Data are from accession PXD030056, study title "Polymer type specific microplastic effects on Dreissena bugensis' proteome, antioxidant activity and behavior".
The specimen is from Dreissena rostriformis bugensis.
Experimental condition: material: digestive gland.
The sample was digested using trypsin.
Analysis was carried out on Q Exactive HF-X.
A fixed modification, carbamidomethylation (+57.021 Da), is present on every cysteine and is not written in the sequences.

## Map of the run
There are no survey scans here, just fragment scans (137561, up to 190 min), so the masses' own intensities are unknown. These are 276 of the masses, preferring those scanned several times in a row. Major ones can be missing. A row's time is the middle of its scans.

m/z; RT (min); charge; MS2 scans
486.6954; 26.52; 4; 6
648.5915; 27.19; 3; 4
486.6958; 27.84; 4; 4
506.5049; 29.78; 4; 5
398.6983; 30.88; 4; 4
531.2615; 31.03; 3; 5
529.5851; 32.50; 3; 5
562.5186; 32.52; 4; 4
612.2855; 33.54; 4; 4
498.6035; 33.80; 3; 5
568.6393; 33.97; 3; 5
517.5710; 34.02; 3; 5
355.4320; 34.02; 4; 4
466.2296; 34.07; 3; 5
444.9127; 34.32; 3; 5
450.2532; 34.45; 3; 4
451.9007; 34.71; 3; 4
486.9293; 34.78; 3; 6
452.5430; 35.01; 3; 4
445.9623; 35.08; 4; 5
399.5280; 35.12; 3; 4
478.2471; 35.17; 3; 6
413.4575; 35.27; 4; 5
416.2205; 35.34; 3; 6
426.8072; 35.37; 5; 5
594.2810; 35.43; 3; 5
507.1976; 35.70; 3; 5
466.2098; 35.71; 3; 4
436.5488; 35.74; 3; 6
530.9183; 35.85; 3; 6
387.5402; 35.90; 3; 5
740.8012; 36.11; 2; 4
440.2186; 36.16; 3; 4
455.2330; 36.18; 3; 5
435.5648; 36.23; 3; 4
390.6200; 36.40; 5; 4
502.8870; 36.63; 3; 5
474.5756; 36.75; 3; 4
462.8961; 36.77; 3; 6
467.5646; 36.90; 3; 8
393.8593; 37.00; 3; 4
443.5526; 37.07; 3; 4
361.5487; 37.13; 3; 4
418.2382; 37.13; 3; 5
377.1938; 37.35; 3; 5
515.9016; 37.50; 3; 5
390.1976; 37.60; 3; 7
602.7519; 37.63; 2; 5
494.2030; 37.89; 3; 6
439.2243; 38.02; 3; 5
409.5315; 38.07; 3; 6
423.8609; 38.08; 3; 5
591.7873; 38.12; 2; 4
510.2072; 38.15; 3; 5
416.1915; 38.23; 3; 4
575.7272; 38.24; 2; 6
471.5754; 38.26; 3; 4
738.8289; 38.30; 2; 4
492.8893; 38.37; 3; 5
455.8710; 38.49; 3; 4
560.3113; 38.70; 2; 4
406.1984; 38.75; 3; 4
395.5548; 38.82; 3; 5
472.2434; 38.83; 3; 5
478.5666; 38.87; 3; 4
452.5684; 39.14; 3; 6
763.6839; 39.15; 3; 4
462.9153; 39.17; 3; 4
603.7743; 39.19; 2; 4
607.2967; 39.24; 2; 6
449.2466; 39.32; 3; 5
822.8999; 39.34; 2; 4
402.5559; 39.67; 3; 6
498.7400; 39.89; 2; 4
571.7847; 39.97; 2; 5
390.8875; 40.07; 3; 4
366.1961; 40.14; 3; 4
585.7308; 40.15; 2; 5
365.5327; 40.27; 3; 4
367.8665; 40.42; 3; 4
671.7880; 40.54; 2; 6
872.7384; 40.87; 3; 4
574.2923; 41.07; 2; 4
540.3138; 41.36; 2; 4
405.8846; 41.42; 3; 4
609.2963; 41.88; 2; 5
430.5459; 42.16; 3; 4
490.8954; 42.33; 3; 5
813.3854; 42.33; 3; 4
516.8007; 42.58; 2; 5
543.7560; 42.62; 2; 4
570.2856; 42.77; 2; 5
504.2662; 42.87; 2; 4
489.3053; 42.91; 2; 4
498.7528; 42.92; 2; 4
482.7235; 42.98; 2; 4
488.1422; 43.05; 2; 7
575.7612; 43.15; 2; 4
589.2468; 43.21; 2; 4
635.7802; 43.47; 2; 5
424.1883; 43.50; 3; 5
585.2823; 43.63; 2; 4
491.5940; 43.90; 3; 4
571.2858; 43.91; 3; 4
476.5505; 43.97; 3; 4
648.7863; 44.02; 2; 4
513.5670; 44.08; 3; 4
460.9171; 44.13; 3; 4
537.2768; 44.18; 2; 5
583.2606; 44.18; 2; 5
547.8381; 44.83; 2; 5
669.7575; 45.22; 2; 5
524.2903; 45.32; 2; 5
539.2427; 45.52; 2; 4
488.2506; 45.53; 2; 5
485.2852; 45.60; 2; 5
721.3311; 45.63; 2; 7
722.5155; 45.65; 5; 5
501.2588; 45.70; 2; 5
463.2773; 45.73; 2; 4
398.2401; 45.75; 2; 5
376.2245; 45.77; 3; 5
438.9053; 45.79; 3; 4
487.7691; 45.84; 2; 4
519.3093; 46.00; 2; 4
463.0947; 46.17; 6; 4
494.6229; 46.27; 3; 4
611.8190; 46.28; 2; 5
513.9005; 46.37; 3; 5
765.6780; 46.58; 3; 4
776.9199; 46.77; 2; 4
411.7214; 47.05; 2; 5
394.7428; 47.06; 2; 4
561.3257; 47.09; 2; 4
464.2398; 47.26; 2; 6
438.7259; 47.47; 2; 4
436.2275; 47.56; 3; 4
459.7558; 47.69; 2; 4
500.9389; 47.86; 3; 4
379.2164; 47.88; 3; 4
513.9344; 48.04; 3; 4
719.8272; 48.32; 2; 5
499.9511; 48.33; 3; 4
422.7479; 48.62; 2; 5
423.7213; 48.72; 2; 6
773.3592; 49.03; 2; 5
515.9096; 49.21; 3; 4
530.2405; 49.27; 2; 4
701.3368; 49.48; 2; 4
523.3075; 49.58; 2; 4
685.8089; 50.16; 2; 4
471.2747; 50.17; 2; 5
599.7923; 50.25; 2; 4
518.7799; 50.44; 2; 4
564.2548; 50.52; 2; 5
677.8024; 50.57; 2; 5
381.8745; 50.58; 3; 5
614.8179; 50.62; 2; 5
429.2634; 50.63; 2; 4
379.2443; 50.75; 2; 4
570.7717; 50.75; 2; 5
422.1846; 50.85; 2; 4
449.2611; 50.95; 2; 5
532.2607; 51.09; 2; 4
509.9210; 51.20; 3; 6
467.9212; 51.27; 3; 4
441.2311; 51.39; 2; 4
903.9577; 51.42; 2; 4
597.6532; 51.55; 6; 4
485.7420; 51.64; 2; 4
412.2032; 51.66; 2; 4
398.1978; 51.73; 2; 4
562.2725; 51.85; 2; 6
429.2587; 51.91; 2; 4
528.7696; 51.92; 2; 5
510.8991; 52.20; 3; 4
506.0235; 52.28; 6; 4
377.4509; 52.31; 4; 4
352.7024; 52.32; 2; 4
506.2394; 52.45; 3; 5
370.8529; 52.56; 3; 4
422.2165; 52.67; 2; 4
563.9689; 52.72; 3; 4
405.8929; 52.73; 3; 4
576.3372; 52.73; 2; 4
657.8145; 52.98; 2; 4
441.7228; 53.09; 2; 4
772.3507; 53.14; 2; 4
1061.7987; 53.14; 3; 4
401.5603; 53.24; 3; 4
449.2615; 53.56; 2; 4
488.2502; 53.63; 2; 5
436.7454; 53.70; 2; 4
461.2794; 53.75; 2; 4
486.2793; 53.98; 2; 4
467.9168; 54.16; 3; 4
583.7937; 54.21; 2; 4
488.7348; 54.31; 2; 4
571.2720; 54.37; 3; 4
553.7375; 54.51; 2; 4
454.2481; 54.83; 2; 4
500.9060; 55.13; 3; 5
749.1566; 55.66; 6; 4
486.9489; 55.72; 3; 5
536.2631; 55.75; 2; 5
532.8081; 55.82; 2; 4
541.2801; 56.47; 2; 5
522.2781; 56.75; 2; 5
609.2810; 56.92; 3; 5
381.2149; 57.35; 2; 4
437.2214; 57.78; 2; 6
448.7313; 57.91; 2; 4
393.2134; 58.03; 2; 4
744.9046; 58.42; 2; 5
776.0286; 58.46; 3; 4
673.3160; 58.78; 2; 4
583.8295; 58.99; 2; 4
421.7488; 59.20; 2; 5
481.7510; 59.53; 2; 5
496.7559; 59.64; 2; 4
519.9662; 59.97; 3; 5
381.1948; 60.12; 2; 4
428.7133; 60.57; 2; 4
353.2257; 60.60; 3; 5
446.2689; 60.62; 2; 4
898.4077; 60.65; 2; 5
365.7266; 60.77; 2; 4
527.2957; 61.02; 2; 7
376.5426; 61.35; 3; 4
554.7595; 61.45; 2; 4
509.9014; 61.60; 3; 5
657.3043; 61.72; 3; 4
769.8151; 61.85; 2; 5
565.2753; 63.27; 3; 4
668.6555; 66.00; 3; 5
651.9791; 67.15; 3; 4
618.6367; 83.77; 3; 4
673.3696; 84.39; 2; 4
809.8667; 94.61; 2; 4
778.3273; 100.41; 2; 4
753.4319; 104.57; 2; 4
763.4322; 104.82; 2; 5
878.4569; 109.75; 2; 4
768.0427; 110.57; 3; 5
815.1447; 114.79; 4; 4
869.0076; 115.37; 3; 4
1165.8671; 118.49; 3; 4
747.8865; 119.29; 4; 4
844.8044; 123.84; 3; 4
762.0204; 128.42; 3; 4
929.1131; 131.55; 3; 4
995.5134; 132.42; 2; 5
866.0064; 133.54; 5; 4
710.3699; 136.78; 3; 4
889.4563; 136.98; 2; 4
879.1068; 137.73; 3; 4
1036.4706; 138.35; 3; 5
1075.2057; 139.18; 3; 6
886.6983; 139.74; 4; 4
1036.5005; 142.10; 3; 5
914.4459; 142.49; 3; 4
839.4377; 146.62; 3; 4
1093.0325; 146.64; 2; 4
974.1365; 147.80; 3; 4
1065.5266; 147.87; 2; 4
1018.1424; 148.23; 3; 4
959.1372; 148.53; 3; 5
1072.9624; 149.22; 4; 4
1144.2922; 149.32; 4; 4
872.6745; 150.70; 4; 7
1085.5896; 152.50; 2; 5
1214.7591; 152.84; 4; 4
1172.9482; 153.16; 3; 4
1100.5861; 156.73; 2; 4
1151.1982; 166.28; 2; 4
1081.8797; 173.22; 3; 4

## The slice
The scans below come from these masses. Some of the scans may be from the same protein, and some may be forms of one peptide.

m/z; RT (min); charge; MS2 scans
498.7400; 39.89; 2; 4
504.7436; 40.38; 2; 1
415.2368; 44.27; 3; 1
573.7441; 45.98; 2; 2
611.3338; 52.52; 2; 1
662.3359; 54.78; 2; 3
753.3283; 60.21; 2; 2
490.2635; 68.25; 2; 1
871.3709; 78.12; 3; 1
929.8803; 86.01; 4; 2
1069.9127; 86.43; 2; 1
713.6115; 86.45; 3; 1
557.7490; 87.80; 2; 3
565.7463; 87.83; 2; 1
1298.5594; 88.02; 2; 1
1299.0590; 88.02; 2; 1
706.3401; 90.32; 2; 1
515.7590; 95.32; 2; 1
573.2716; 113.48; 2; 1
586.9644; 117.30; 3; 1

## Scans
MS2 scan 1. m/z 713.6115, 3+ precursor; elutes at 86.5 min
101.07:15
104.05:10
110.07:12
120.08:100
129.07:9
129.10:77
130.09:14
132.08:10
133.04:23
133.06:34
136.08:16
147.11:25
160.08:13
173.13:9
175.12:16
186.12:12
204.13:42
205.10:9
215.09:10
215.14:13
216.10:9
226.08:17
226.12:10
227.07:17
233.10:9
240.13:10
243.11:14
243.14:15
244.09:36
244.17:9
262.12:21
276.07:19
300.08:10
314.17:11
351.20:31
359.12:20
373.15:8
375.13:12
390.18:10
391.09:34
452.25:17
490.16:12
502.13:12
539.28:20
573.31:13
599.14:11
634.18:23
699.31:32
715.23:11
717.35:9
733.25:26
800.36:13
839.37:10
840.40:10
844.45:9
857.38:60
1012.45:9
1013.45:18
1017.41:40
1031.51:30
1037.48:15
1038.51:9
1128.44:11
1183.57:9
Matched peaks: 101.07 -> imm(Q), 120.08 -> imm(F), 129.10 -> y1-H2O, 130.09 -> y1-NH3, 133.04 -> imm(C(cam)), 147.11 -> y1, 186.12 -> y2-H2O, 204.13 -> y2, 216.10 -> a2, 226.08 -> b2-H2O, 227.07 -> b2-NH3, 243.11 -> internal-NQ, 244.09 -> b2, 262.12 -> internal-FN, 276.07 -> internal-DC, 351.20 -> y3, 359.12 -> b3, 375.13 -> internal-CDV, 390.18 -> internal-FNQ, 391.09 -> internal-DCD, 452.25 -> y4, 490.16 -> internal-DCDV, 502.13 -> b4-NH3, 539.28 -> y5, 634.18 -> b5, 699.31 -> y6, 715.23 -> b6-H2O, 733.25 -> b6, 800.36 -> y7, 839.37 -> y8-H2O, 857.38 -> y8, 1017.41 -> y9, 1128.44 -> y10-NH3
Top candidate: DQDCDVFNQCGTCSTFGK
Certainty: 99%
Also possible: nothing close
Protein: cathepsin X (DPMN_097718, A0A9D4LAR8, Dreissena polymorpha)

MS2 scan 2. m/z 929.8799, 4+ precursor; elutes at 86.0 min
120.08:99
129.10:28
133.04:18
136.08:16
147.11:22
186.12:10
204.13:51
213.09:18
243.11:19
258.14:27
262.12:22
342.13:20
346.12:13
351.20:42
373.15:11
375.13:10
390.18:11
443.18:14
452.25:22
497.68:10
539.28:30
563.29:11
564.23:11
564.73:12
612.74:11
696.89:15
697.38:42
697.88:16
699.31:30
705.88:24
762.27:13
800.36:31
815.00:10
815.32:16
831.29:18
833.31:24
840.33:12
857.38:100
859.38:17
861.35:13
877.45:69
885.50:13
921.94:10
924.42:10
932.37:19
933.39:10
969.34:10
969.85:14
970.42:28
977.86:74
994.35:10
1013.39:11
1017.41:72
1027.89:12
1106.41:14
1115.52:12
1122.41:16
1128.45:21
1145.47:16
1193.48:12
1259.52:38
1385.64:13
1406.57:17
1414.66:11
Against scan 1, the neutral mass is about 1577.68 Da heavier. Recurring here: scan 1's y2, y3, y4, y5, y6, y7, y8 and y9.
Matched peaks: 120.08 -> imm(F), 129.10 -> y1-H2O, 133.04 -> imm(C(cam)), 136.08 -> imm(Y), 147.11 -> y1, 186.12 -> y2-H2O, 204.13 -> y2, 213.09 -> internal-PD, 243.11 -> internal-NQ, 258.14 -> b3, 262.12 -> internal-FN, 342.13 -> internal-PDE, 346.12 -> internal-DET, 351.20 -> y3, 375.13 -> internal-CDV, 390.18 -> internal-FNQ, 443.18 -> internal-PDET, 452.25 -> y4, 539.28 -> y5, 564.23 -> y10-H2O 2+, 564.73 -> y10-H2O 2+ iso1, 699.31 -> y6, 800.36 -> y7, 857.38 -> y8, 1017.41 -> y9, 1128.45 -> y10-NH3, 1145.47 -> y10, 1259.52 -> y11
Top candidate: SGIPDETCNNYQAKDQDCDVFNQCGTCSTFGK
Certainty: 90%
Also possible: nothing close
Protein: cathepsin X (DPMN_097718, A0A9D4LAR8, Dreissena polymorpha)

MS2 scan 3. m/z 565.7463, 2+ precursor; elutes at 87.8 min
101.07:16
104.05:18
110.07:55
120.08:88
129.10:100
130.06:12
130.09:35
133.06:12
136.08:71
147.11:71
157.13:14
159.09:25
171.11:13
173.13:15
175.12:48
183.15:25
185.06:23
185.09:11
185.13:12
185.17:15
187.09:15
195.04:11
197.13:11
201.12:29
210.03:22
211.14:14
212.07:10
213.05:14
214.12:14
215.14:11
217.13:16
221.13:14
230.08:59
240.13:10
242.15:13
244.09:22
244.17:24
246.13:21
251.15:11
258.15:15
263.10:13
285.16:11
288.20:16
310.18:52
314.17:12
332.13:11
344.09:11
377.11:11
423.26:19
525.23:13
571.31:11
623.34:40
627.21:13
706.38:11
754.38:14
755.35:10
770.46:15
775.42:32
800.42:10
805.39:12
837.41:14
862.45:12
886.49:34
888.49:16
Matched peaks: 104.05 -> imm(M), 129.10 -> y1-H2O, 130.09 -> y1-NH3, 136.08 -> imm(Y), 147.11 -> y1, 212.07 -> b2-H2O, 213.05 -> b2-NH3, 230.08 -> b2, 310.18 -> y2, 314.17 -> internal-AEI, 332.13 -> internal-MAE, 377.11 -> b3, 423.26 -> y3, 623.34 -> y5, 754.38 -> y6, 837.41 -> y7-CH4SO
Top candidate: DNM(ox)MAEIYK
Certainty: 95%
Also possible: nothing close
Protein: cathepsin X (DPMN_097718, A0A9D4LAR8, Dreissena polymorpha)

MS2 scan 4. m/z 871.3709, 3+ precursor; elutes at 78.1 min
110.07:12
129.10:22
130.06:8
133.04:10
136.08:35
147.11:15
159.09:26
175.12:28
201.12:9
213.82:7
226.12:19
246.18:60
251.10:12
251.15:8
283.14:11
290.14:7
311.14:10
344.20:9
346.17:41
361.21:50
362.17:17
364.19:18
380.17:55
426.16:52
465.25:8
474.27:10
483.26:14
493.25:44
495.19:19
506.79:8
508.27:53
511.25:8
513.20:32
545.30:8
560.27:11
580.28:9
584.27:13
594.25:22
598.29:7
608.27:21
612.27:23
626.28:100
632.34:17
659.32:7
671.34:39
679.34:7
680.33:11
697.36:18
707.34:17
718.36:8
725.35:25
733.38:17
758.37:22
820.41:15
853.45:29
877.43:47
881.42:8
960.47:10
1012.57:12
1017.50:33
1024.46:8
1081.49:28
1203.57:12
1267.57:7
Matched peaks: 110.07 -> imm(H), 133.04 -> imm(C(cam)), 136.08 -> imm(Y), 159.09 -> imm(W), 175.12 -> y1, 290.14 -> y2, 380.17 -> b3, 465.25 -> a4, 474.27 -> y4, 493.25 -> b4, 545.30 -> y5, 632.34 -> y6, 718.36 -> b6, 733.38 -> y7, 820.41 -> y8, 877.43 -> y9, 881.42 -> b7, 960.47 -> y10-CH4SO, 1017.50 -> y11-CH4SO, 1024.46 -> y10, 1081.49 -> y11, 1203.57 -> y12-CH4SO, 1267.57 -> y12
Top candidate: NQHIPQYCGSCWGM(ox)GSTSALADR
Certainty: 99%
Also possible: nothing close
Protein: cathepsin X (DPMN_097718, A0A9D4LAR8, Dreissena polymorpha)

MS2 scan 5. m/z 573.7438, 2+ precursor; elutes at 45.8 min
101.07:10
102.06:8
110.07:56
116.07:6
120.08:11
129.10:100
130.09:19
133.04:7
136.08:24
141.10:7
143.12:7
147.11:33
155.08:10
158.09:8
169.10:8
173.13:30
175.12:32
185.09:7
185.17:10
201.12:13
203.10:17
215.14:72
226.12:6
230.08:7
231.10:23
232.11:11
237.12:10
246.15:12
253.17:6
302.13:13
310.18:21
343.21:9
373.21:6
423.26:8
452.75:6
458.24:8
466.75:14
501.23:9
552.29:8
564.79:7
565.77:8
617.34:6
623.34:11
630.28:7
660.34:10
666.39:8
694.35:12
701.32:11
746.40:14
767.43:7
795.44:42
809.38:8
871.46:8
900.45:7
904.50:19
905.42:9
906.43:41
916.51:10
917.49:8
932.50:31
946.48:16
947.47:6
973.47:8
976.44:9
Compared with scan 3, this peptide measures about 15.99 Da heavier. Recurring here: that scan's b2, y1, y2, y3 and y5.
Matched peaks: 102.06 -> imm(E), 129.10 -> y1-H2O, 130.09 -> y1-NH3, 136.08 -> imm(Y), 147.11 -> y1, 230.08 -> b2, 310.18 -> y2, 423.26 -> y3, 623.34 -> y5
Top candidate: DNM(ox)M(ox)AEIYK
Certainty: 90%
Also possible: nothing close
Protein: cathepsin X (DPMN_097718, A0A9D4LAR8, Dreissena polymorpha)

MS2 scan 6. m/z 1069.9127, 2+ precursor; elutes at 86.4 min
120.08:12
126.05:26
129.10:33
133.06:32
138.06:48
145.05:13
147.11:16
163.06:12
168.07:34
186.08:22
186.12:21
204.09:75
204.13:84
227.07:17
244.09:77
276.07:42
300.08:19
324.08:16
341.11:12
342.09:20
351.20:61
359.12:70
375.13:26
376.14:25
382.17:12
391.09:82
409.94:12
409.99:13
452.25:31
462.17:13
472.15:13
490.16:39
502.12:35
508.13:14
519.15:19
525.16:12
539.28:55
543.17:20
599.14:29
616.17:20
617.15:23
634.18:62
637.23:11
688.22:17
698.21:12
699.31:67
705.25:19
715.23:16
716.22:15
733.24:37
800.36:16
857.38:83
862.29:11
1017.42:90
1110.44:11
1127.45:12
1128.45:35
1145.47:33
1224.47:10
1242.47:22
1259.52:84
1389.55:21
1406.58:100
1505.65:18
Same neutral mass as scan 1, in a different charge state and at about the same time. The peaks in common include that scan's y2, y3, y4, y5, y6, y7, y8 and y9.
Matched peaks: 120.08 -> imm(F), 129.10 -> y1-H2O, 147.11 -> y1, 186.12 -> y2-H2O, 204.13 -> y2, 227.07 -> b2-NH3, 244.09 -> b2, 276.07 -> internal-DC, 341.11 -> b3-H2O, 342.09 -> b3-NH3, 351.20 -> y3, 359.12 -> b3, 375.13 -> internal-CDV, 391.09 -> internal-DCD, 452.25 -> y4, 490.16 -> internal-DCDV, 502.12 -> b4-NH3, 519.15 -> b4, 539.28 -> y5, 616.17 -> b5-H2O, 617.15 -> b5-NH3, 634.18 -> b5, 699.31 -> y6, 705.25 -> a6, 715.23 -> b6-H2O, 716.22 -> b6-NH3, 733.24 -> b6, 800.36 -> y7, 857.38 -> y8, 1017.42 -> y9, 1127.45 -> y10-H2O, 1128.45 -> y10-NH3, 1145.47 -> y10, 1259.52 -> y11, 1389.55 -> y12-NH3, 1406.58 -> y12, 1505.65 -> y13
Top candidate: DQDCDVFNQCGTCSTFGK
Certainty: 99%
Also possible: nothing close
Protein: cathepsin X (DPMN_097718, A0A9D4LAR8, Dreissena polymorpha)

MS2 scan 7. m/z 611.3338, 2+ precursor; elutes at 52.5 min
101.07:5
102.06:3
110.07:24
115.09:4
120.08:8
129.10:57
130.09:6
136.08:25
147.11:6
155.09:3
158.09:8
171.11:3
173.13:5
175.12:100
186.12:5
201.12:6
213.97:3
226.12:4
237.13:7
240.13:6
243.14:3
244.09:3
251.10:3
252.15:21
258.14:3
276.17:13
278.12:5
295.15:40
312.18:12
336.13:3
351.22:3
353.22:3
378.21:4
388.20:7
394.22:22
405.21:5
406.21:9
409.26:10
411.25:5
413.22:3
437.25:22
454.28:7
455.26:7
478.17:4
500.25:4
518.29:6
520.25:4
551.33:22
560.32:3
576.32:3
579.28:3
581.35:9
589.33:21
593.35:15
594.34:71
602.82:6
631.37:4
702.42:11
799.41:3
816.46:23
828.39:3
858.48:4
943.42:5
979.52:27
Matched peaks: 102.06 -> imm(E), 136.08 -> imm(Y), 158.09 -> y1-NH3, 175.12 -> y1, 226.12 -> b3-NH3, 243.14 -> b3, 276.17 -> y2, 378.21 -> a4, 388.20 -> b4-H2O, 405.21 -> y3, 406.21 -> b4, 518.29 -> y4, 520.25 -> b5, 589.33 -> y5, 602.82 -> p-NH3 2+, 702.42 -> y6, 816.46 -> y7, 979.52 -> y8
Top candidate: GGKYNLAIETR
Certainty: 99%
Also possible: nothing close
Protein: cathepsin X (DPMN_097718, A0A9D4LAR8, Dreissena polymorpha)

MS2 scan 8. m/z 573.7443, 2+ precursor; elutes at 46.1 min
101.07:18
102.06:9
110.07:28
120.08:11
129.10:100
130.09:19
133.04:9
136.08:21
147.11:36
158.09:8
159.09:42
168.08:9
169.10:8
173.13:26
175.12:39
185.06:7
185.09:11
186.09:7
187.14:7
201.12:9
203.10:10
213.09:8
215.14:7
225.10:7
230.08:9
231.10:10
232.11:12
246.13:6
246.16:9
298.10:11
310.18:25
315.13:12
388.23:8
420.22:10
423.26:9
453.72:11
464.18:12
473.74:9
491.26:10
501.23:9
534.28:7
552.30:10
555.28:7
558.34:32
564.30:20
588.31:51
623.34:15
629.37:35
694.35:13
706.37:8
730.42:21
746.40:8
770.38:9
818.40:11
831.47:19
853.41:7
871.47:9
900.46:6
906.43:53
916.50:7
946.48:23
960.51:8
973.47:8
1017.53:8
Same precursor as scan 5 and at about the same time. The peaks in common include that scan's b2, y1, y2, y3 and y5.
Matched peaks: 102.06 -> imm(E), 129.10 -> y1-H2O, 130.09 -> y1-NH3, 136.08 -> imm(Y), 147.11 -> y1, 230.08 -> b2, 310.18 -> y2, 423.26 -> y3, 552.30 -> y4, 623.34 -> y5, 770.38 -> y6, 853.41 -> y7-CH4SO
Top candidate: DNM(ox)M(ox)AEIYK
Certainty: 99%
Also possible: nothing close
Protein: cathepsin X (DPMN_097718, A0A9D4LAR8, Dreissena polymorpha)

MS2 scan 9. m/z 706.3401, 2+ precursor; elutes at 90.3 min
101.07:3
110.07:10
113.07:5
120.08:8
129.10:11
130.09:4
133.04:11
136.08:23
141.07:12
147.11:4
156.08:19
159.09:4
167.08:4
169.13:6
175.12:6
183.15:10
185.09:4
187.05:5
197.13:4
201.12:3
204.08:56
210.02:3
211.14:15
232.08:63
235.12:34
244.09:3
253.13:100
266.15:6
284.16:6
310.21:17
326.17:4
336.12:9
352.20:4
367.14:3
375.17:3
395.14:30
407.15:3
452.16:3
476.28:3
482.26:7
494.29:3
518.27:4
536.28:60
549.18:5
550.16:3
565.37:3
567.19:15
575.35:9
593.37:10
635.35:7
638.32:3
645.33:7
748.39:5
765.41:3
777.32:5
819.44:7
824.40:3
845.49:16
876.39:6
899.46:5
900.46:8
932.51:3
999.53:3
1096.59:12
Matched peaks: 110.07 -> imm(H), 133.04 -> a1, 136.08 -> imm(Y), 156.08 -> y1, 167.08 -> internal-PS-H2O, 169.13 -> internal-VP-CO, 183.15 -> internal-PI-CO, 185.09 -> internal-PS, 197.13 -> internal-VP, 204.08 -> a2, 211.14 -> internal-PI, 232.08 -> b2, 235.12 -> y2-H2O, 253.13 -> y2, 266.15 -> internal-VPS-H2O, 284.16 -> internal-VPS, 310.21 -> internal-PIV, 326.17 -> internal-DPI, 336.12 -> internal-YGD, 352.20 -> y3, 367.14 -> a3, 395.14 -> b3, 407.15 -> internal-AYGD, 452.16 -> b4, 494.29 -> internal-PIVPS, 518.27 -> y5-H2O, 536.28 -> y5, 549.18 -> b5-H2O, 567.19 -> b5, 593.37 -> internal-PIVPSV, 635.35 -> y6, 777.32 -> b7, 845.49 -> y8, 876.39 -> b8, 999.53 -> y10-H2O
Top candidate: CAYGDPIVPSVPH
Certainty: 99%
Also possible: nothing close
Protein: cathepsin X (DPMN_097718, A0A9D4LAR8, Dreissena polymorpha)

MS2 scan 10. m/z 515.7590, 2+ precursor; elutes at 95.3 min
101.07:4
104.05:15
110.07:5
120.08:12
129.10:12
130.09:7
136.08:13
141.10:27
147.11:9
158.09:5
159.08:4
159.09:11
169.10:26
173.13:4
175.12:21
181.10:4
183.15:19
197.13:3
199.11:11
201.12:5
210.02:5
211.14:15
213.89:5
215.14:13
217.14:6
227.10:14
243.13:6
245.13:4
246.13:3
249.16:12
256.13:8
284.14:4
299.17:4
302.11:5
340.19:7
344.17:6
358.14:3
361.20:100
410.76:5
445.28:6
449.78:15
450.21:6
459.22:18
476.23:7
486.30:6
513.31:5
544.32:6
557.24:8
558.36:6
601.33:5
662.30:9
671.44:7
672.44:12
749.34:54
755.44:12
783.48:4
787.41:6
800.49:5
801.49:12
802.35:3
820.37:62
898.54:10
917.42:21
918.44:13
Matched peaks: 141.10 -> internal-PA-CO, 158.09 -> y1-NH3, 159.08 -> internal-AS, 159.09 -> imm(W), 169.10 -> internal-PA, 175.12 -> y1, 183.15 -> a2, 211.14 -> b2, 256.13 -> internal-PAS, 302.11 -> internal-WD, 344.17 -> y2-NH3, 361.20 -> y2, 450.21 -> y7-H2O 2+, 459.22 -> y7 2+, 476.23 -> y3, 557.24 -> internal-PASWD, 662.30 -> y4, 749.34 -> y5, 820.37 -> y6, 917.42 -> y7
Top candidate: LPASWDWR
Certainty: 99%
Also possible: nothing close
Protein: cathepsin X (DPMN_097718, A0A9D4LAR8, Dreissena polymorpha)

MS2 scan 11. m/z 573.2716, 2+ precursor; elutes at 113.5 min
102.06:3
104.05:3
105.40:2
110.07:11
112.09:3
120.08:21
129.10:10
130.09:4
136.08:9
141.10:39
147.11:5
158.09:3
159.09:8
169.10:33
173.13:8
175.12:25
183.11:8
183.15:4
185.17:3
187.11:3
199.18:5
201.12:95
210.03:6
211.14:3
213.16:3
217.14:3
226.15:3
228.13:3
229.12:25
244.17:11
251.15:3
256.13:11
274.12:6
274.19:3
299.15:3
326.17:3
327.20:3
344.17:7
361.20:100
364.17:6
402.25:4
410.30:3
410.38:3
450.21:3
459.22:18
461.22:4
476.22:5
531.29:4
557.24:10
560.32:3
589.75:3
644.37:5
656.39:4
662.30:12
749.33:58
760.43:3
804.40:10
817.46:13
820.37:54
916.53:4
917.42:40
Against scan 10, this peptide measures about 115.03 Da heavier. The peaks in common include scan 10's y1, y2, y3, y4, y5, y6, y7 and y7 2+. Moved by the same mass: that scan's b2 to 326.17 (b3 here).
Matched peaks: 112.09 -> imm(R-NH3), 141.10 -> internal-PA-CO, 158.09 -> y1-NH3, 159.09 -> imm(W), 169.10 -> internal-PA, 175.12 -> y1, 183.15 -> internal-LP-CO, 201.12 -> a2, 211.14 -> internal-LP, 229.12 -> b2, 256.13 -> internal-PAS, 274.12 -> internal-SW, 326.17 -> b3, 344.17 -> y2-NH3, 361.20 -> y2, 450.21 -> y7-H2O 2+, 459.22 -> y7 2+, 476.22 -> y3, 557.24 -> internal-PASWD, 662.30 -> y4, 749.33 -> y5, 820.37 -> y6, 917.42 -> y7
Top candidate: DLPASWDWR
Certainty: 99%
Also possible: nothing close
Protein: cathepsin X (DPMN_097718, A0A9D4LAR8, Dreissena polymorpha)

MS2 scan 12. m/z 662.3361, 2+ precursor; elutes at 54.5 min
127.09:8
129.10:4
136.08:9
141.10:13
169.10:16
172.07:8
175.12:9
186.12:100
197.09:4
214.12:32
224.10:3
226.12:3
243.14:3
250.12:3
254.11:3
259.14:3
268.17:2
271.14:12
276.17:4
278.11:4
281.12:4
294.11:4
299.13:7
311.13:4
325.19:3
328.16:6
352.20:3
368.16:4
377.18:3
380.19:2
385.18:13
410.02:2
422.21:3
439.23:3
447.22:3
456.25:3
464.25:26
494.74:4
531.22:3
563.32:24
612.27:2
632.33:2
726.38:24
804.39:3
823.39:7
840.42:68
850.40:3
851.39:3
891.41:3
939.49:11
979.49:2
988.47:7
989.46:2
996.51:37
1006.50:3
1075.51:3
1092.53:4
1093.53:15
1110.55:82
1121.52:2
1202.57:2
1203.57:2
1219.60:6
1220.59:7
Matched peaks: 136.08 -> imm(Y), 172.07 -> internal-NG, 175.12 -> y1, 186.12 -> a2, 197.09 -> b2-NH3, 214.12 -> b2, 250.12 -> internal-NY-CO, 259.14 -> y2-NH3, 271.14 -> internal-VNG, 276.17 -> y2, 278.11 -> internal-NY, 311.13 -> b3-NH3, 328.16 -> b3, 368.16 -> b4-NH3, 385.18 -> b4, 447.22 -> y4-NH3, 464.25 -> y4, 563.32 -> y5, 726.38 -> y6, 823.39 -> y7-NH3, 840.42 -> y7, 939.49 -> y8, 979.49 -> y9-NH3, 996.51 -> y9, 1092.53 -> y10-H2O, 1093.53 -> y10-NH3, 1110.55 -> y10
Top candidate: NVNGVNYVSTTR
Certainty: 99%
Also possible: nothing close
Protein: cathepsin X (DPMN_097718, A0A9D4LAR8, Dreissena polymorpha)

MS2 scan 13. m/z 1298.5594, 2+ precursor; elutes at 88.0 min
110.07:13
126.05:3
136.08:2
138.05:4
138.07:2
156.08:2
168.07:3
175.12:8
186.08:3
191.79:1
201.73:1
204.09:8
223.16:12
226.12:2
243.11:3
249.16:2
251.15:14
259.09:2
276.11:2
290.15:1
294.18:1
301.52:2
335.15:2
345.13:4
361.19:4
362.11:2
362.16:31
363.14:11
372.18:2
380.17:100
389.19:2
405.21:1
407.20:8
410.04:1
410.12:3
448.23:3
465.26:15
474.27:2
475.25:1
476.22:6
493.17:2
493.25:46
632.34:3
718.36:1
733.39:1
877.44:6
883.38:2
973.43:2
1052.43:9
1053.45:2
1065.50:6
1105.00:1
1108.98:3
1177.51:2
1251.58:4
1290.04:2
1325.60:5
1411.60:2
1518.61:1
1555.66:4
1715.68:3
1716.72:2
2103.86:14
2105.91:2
Against scan 4, this peptide measures about 15.99 Da lighter. The peaks in common include that scan's b4, b6, y1, y2, y4, y6, y7 and y9. Moved by the same mass: scan 4's y11 to 1065.50, y12 to 1251.58.
Matched peaks: 110.07 -> imm(H), 136.08 -> imm(Y), 175.12 -> y1, 223.16 -> internal-HI-CO, 226.12 -> internal-PQ, 243.11 -> b2, 251.15 -> internal-HI, 290.15 -> y2, 361.19 -> y3, 362.16 -> b3-H2O, 363.14 -> b3-NH3, 380.17 -> b3, 465.26 -> a4, 474.27 -> y4, 475.25 -> b4-H2O, 476.22 -> b4-NH3, 493.25 -> b4, 632.34 -> y6, 718.36 -> b6, 733.39 -> y7, 877.44 -> y9, 1052.43 -> y19 2+, 1065.50 -> y11, 1108.98 -> y20 2+, 1177.51 -> y21 2+, 1251.58 -> y12, 1290.04 -> p-NH3 2+, 1411.60 -> y13, 1555.66 -> y15, 1715.68 -> y16, 2103.86 -> y19
Top candidate: NQHIPQYCGSCWGMGSTSALADR
Certainty: 99%
Also possible: nothing close
Protein: cathepsin X (DPMN_097718, A0A9D4LAR8, Dreissena polymorpha)

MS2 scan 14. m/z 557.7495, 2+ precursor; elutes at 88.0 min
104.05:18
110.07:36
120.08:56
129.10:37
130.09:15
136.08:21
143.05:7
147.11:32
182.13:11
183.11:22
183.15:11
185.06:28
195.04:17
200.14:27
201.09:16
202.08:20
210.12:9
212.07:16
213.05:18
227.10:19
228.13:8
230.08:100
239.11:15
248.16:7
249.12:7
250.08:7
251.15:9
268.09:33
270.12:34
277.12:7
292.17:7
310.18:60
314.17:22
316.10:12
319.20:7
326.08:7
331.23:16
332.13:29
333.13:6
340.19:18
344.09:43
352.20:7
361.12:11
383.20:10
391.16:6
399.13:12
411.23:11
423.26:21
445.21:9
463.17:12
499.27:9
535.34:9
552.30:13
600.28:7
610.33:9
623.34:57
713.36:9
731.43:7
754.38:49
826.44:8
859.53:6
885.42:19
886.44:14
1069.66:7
Against scan 3, this peptide measures about 15.99 Da lighter. Shared peaks include scan 3's b2, y1, y2, y3, y5 and y6. Moved by the same mass: scan 3's b3 to 361.12.
Matched peaks: 104.05 -> imm(M), 129.10 -> y1-H2O, 130.09 -> y1-NH3, 136.08 -> imm(Y), 147.11 -> y1, 201.09 -> internal-AE, 202.08 -> a2, 212.07 -> b2-H2O, 213.05 -> b2-NH3, 230.08 -> b2, 292.17 -> y2-H2O, 310.18 -> y2, 314.17 -> internal-AEI, 332.13 -> internal-MAE, 333.13 -> a3, 344.09 -> b3-NH3, 361.12 -> b3, 423.26 -> y3, 445.21 -> internal-MAEI, 463.17 -> internal-MMAE, 552.30 -> y4, 623.34 -> y5, 754.38 -> y6, 885.42 -> y7
Top candidate: DNMMAEIYK
Certainty: 99%
Also possible: nothing close
Protein: cathepsin X (DPMN_097718, A0A9D4LAR8, Dreissena polymorpha)
Looks chimeric with: HTIFASNTSSIPIKEIAVATK (4+), giving 239.11 -> b2, 248.16 -> y2, 319.20 -> y3, 352.20 -> b3, 499.27 -> b4, 731.43 -> y7, 859.53 -> y8, 1069.66 -> y10

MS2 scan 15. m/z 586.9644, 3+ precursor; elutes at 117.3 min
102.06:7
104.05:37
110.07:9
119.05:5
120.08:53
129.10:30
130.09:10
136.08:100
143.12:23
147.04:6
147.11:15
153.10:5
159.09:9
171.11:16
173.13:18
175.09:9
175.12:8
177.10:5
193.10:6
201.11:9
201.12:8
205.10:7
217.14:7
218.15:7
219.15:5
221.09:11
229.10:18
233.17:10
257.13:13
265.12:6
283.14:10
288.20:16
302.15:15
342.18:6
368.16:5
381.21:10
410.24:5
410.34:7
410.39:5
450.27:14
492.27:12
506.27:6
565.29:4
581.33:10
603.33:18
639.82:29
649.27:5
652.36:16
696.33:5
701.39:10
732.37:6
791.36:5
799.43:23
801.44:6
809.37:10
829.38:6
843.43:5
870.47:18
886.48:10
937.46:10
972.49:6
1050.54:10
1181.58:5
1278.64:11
Matched peaks: 102.06 -> imm(E), 104.05 -> imm(M), 120.08 -> imm(F), 129.10 -> y1-H2O, 130.09 -> y1-NH3, 136.08 -> imm(Y), 147.11 -> y1, 177.10 -> internal-GF-CO, 193.10 -> a2, 201.11 -> internal-PM-CO, 205.10 -> internal-GF, 221.09 -> b2, 229.10 -> internal-PM, 342.18 -> internal-IPM, 368.16 -> b3, 450.27 -> y4, 565.29 -> y5, 639.82 -> y11 2+, 791.36 -> y7-H2O, 809.37 -> y7, 937.46 -> y8, 1050.54 -> y9, 1181.58 -> y10, 1278.64 -> y11
Top candidate: YGFIPMIKDEDFGVK
Certainty: 99%
Also possible: nothing close
Protein: cathepsin X (DPMN_097718, A0A9D4LAR8, Dreissena polymorpha)

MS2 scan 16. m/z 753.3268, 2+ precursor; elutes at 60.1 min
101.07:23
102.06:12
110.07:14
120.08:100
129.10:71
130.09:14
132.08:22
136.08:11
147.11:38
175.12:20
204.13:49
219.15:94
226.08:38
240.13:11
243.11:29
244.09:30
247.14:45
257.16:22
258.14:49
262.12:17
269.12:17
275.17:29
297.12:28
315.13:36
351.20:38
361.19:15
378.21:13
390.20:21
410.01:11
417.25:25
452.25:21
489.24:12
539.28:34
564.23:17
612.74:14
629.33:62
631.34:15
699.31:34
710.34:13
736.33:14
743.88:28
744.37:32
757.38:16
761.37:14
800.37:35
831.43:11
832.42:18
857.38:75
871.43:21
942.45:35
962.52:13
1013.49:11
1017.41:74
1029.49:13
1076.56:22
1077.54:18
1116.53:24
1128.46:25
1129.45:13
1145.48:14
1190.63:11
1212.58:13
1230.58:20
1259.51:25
Against scan 6, the neutral mass is about 633.17 Da lighter. Recurring here: scan 6's y4, y5, y6, y7, y8, y9, y10 and y11.
Matched peaks: 101.07 -> imm(Q), 120.08 -> imm(F), 129.10 -> y1-H2O, 130.09 -> y1-NH3, 147.11 -> y1, 204.13 -> y2, 219.15 -> a2, 243.11 -> internal-NQ, 247.14 -> b2, 262.12 -> internal-FN, 351.20 -> y3, 361.19 -> b3, 452.25 -> y4, 489.24 -> b4, 539.28 -> y5, 564.23 -> y10-H2O 2+, 699.31 -> y6, 800.37 -> y7, 857.38 -> y8, 1017.41 -> y9, 1128.46 -> y10-NH3, 1145.48 -> y10, 1259.51 -> y11
Top candidate: VFNQCGTCSTFGK
Certainty: 99%
Also possible: nothing close
Protein: cathepsin X (DPMN_097718, A0A9D4LAR8, Dreissena polymorpha)

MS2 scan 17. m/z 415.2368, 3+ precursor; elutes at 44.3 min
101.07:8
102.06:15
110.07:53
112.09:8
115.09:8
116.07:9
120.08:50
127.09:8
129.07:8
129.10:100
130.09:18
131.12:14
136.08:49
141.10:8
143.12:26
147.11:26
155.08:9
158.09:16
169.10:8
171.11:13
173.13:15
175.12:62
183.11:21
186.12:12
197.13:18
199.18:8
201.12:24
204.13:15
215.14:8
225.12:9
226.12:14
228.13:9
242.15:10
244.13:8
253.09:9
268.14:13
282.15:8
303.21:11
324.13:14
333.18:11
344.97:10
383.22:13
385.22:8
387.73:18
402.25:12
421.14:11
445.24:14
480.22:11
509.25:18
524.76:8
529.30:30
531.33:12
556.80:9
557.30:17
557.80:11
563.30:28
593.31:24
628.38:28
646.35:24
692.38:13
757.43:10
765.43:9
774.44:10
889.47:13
Matched peaks: 101.07 -> imm(Q), 112.09 -> imm(R-NH3), 158.09 -> y1-NH3, 175.12 -> y1, 225.12 -> b2-NH3, 242.15 -> b2, 303.21 -> y2, 387.73 -> y6 2+, 445.24 -> y7 2+, 531.33 -> y4, 556.80 -> y9-H2O 2+, 557.30 -> y9-NH3 2+, 646.35 -> y5, 774.44 -> y6, 889.47 -> y7
Top candidate: LQIDKDDLKR
Certainty: 99%
Also possible: nothing close
Protein: Periodic tryptophan protein 1 homolog (DPMN_050583, A0A9D4CGE3, Dreissena polymorpha)

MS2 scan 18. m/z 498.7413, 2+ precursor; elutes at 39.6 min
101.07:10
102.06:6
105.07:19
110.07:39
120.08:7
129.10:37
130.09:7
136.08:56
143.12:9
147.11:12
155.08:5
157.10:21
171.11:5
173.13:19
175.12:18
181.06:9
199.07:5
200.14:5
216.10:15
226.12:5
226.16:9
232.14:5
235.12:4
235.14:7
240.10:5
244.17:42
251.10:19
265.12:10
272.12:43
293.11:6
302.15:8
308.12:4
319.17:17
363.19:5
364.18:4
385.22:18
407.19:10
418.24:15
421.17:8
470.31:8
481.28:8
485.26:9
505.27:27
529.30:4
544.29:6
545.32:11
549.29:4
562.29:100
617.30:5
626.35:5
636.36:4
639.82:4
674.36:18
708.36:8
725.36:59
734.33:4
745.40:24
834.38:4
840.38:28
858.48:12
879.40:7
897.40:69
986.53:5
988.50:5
Matched peaks: 129.10 -> a2, 136.08 -> imm(Y), 157.10 -> b2, 175.12 -> y1, 232.14 -> y2, 272.12 -> b3, 302.15 -> y3-NH3, 308.12 -> internal-YGS, 319.17 -> y3, 407.19 -> internal-YGSV, 418.24 -> y4, 505.27 -> y5, 544.29 -> y6-H2O, 562.29 -> y6, 725.36 -> y7, 840.38 -> y8, 879.40 -> y9-H2O, 897.40 -> y9
Top candidate: VGDYGSVSGR
Certainty: 99%
Also possible: nothing close
Protein: cathepsin X (DPMN_097718, A0A9D4LAR8, Dreissena polymorpha)
Looks chimeric with: SQYEQLAEQNRK (3+), giving 147.11 -> y1, 216.10 -> b2, 545.32 -> y4, 674.36 -> y5, 745.40 -> y6, 858.48 -> y7, 986.53 -> y8

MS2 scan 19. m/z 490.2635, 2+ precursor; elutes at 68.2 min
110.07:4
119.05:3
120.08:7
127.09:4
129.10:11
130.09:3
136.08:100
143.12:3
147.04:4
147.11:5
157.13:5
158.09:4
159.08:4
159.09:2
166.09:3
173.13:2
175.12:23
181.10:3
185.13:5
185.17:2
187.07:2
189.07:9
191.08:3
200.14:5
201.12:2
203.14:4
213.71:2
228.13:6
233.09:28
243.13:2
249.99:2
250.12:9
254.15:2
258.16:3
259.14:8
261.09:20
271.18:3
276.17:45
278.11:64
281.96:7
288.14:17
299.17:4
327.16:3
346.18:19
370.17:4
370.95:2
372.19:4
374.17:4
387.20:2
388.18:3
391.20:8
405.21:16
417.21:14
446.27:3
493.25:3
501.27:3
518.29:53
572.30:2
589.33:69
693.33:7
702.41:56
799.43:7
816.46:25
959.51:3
Compared with scan 7, the neutral mass is about 242.14 Da lighter. The peaks in common include scan 7's y1, y2, y3, y4, y5, y6 and y7. Shifted by that mass: that scan's b5 to 278.11 (b2 here).
Matched peaks: 136.08 -> imm(Y), 157.13 -> internal-LA-CO, 158.09 -> y1-NH3, 175.12 -> y1, 185.13 -> internal-LA, 200.14 -> internal-NL-CO, 228.13 -> internal-NL, 243.13 -> internal-IE, 250.12 -> a2, 258.16 -> y2-H2O, 259.14 -> y2-NH3, 261.09 -> b2-NH3, 276.17 -> y2, 278.11 -> b2, 299.17 -> internal-NLA, 374.17 -> b3-NH3, 387.20 -> y3-H2O, 388.18 -> y3-NH3, 391.20 -> b3, 405.21 -> y3, 501.27 -> y4-NH3, 518.29 -> y4, 572.30 -> y5-NH3, 589.33 -> y5, 702.41 -> y6, 799.43 -> y7-NH3, 816.46 -> y7
Top candidate: YNLAIETR
Certainty: 99%
Also possible: nothing close
Protein: cathepsin X (DPMN_097718, A0A9D4LAR8, Dreissena polymorpha)

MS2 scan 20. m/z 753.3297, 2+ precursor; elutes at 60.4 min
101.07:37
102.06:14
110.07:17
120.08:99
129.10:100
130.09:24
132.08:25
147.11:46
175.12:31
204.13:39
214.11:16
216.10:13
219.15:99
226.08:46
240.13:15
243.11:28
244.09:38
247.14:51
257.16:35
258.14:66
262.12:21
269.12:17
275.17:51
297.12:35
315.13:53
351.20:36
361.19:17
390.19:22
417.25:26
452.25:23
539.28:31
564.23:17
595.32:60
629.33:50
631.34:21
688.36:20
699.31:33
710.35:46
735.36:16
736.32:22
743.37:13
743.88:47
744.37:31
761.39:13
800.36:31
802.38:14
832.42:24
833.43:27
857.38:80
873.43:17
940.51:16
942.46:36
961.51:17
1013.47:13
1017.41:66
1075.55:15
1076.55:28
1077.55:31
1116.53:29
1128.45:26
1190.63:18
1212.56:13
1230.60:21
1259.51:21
Same precursor as scan 16 and at about the same time. The peaks in common include scan 16's y3, y4, y5, y6, y7, y8, y9 and y11.
Matched peaks: 101.07 -> imm(Q), 120.08 -> imm(F), 129.10 -> y1-H2O, 130.09 -> y1-NH3, 147.11 -> y1, 204.13 -> y2, 219.15 -> a2, 247.14 -> b2, 351.20 -> y3, 361.19 -> b3, 452.25 -> y4, 539.28 -> y5, 564.23 -> y10-H2O 2+, 699.31 -> y6, 800.36 -> y7, 857.38 -> y8, 1017.41 -> y9, 1128.45 -> y10-NH3, 1259.51 -> y11
Top candidate: VFNQCGTCSTFGK
Certainty: 99%
Also possible: nothing close
Protein: cathepsin X (DPMN_097718, A0A9D4LAR8, Dreissena polymorpha)

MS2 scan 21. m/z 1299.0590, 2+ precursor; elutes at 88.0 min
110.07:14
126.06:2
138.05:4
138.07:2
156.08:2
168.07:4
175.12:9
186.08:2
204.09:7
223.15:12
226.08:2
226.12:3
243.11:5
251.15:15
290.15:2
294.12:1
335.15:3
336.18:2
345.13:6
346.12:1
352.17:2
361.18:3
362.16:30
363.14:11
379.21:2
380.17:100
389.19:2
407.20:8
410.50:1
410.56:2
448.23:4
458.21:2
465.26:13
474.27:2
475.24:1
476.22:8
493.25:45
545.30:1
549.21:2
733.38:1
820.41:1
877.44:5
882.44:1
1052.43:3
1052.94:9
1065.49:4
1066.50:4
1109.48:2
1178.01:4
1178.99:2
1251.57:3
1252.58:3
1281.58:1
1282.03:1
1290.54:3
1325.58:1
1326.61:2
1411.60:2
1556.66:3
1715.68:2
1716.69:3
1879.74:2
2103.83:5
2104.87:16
Matched peaks: 110.07 -> imm(H), 175.12 -> y1, 223.15 -> internal-HI-CO, 226.08 -> b2-NH3, 226.12 -> internal-PQ, 243.11 -> b2, 251.15 -> internal-HI, 290.15 -> y2, 352.17 -> a3, 361.18 -> y3, 362.16 -> b3-H2O, 363.14 -> b3-NH3, 379.21 -> internal-QHI, 380.17 -> b3, 465.26 -> a4, 474.27 -> y4, 475.24 -> b4-H2O, 476.22 -> b4-NH3, 493.25 -> b4, 545.30 -> y5, 549.21 -> internal-PQYC, 733.38 -> y7, 820.41 -> y8, 877.44 -> y9, 1052.43 -> y19 2+, 1052.94 -> b19-H2O 2+, 1065.49 -> y11, 1066.50 -> y11 iso1, 1109.48 -> b20-H2O 2+, 1251.57 -> y12, 1252.58 -> y12 iso1, 1411.60 -> y13, 1715.68 -> y16, 1716.69 -> y16 iso1, 2103.83 -> y19, 2104.87 -> b19-H2O
Top candidate: NQHIPQYCGSCWGMGSTSALADR at M+1
Certainty: 75%
Also possible: NQHIPQ(deam)YCGSCWGMGSTSALADR (25%)
Protein: cathepsin X (DPMN_097718, A0A9D4LAR8, Dreissena polymorpha)

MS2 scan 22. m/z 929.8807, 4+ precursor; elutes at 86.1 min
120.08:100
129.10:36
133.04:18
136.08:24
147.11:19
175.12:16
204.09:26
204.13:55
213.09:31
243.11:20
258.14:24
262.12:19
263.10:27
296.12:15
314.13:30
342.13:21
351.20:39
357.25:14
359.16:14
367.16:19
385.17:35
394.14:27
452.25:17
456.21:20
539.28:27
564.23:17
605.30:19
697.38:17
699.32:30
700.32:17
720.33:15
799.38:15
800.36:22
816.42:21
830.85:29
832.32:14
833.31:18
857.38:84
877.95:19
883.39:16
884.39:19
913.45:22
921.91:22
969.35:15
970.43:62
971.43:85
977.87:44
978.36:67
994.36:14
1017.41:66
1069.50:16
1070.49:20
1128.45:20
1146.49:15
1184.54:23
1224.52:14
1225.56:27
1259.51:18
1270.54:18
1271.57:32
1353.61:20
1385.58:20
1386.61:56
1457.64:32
The same precursor as scan 2 and at about the same time. Shared peaks include that scan's y3, y4, y5, y6, y7, y8, y9 and y11.
Matched peaks: 120.08 -> imm(F), 129.10 -> y1-H2O, 133.04 -> imm(C(cam)), 136.08 -> imm(Y), 147.11 -> y1, 204.13 -> y2, 258.14 -> b3, 342.13 -> internal-PDE, 351.20 -> y3, 452.25 -> y4, 539.28 -> y5, 564.23 -> y10-H2O 2+, 699.32 -> y6, 700.32 -> b7, 800.36 -> y7, 857.38 -> y8, 1017.41 -> y9, 1128.45 -> y10-NH3, 1224.52 -> y21-H2O 2+, 1259.51 -> y11
Top candidate: SGIPDETCNNYQAKDQDCDVFNQCGTCSTFGK
Certainty: 90%
Also possible: nothing close
Protein: cathepsin X (DPMN_097718, A0A9D4LAR8, Dreissena polymorpha)

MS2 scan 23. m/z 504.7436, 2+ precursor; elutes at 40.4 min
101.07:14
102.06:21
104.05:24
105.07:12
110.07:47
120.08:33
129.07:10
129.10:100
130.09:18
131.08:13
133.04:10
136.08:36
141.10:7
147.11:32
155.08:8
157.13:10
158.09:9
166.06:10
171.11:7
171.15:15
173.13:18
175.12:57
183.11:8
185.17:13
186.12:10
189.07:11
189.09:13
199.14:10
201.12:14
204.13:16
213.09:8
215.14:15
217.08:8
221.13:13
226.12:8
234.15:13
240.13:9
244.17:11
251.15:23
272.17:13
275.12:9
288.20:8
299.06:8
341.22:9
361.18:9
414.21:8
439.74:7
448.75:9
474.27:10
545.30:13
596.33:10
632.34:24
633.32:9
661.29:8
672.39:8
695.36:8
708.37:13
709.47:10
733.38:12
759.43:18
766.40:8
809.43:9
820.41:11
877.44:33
Against scan 13, the neutral mass is about 1587.63 Da lighter. Recurring here: scan 13's y1, y3, y4, y6, y7 and y9.
Matched peaks: 104.05 -> imm(M), 158.09 -> y1-NH3, 175.12 -> y1, 189.07 -> b2, 361.18 -> y3, 474.27 -> y4, 545.30 -> y5, 632.34 -> y6, 733.38 -> y7, 820.41 -> y8, 877.44 -> y9
Top candidate: MGSTSALADR
Certainty: 99%
Also possible: nothing close
Protein: cathepsin X (DPMN_097718, A0A9D4LAR8, Dreissena polymorpha)

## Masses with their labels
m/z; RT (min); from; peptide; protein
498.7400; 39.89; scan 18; VGDYGSVSGR; cathepsin X (A0A9D4LAR8)
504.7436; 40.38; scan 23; MGSTSALADR; cathepsin X (A0A9D4LAR8)
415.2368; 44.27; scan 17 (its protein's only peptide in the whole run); LQIDKDDLKR; Periodic tryptophan protein 1 homolog (A0A9D4CGE3) (rests on one peptide)
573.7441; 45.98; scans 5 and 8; DNM(ox)M(ox)AEIYK; cathepsin X (A0A9D4LAR8)
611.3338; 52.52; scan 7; GGKYNLAIETR; cathepsin X (A0A9D4LAR8)
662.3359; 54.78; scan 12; NVNGVNYVSTTR; cathepsin X (A0A9D4LAR8)
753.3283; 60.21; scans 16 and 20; VFNQCGTCSTFGK; cathepsin X (A0A9D4LAR8)
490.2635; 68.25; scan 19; YNLAIETR; cathepsin X (A0A9D4LAR8)
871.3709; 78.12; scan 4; NQHIPQYCGSCWGM(ox)GSTSALADR; cathepsin X (A0A9D4LAR8)
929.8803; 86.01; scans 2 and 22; SGIPDETCNNYQAKDQDCDVFNQCGTCSTFGK; cathepsin X (A0A9D4LAR8)
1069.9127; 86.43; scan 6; DQDCDVFNQCGTCSTFGK; cathepsin X (A0A9D4LAR8)
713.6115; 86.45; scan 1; DQDCDVFNQCGTCSTFGK; cathepsin X (A0A9D4LAR8)
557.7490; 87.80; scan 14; DNMMAEIYK; cathepsin X (A0A9D4LAR8)
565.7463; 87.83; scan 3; DNM(ox)MAEIYK; cathepsin X (A0A9D4LAR8)
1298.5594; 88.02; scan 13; NQHIPQYCGSCWGMGSTSALADR; cathepsin X (A0A9D4LAR8)
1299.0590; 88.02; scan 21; NQHIPQYCGSCWGMGSTSALADR at M+1 (uncertain); cathepsin X (A0A9D4LAR8)
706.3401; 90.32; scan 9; CAYGDPIVPSVPH; cathepsin X (A0A9D4LAR8)
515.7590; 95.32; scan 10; LPASWDWR; cathepsin X (A0A9D4LAR8)
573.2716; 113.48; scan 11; DLPASWDWR; cathepsin X (A0A9D4LAR8)
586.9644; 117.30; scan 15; YGFIPMIKDEDFGVK; cathepsin X (A0A9D4LAR8)

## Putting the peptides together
- Scans 1, 2, 3, 4, 5, 6, 7, 8, 9, 10, 11, 12, 13, 14, 15, 16, 18, 19, 20, 21, 22 and 23: 14 peptides of cathepsin X (DPMN_097718, A0A9D4LAR8, Dreissena polymorpha). These scans cover residues 40-54, 67-110, 153-184, 196-214 and 292-315 of its 317 residues.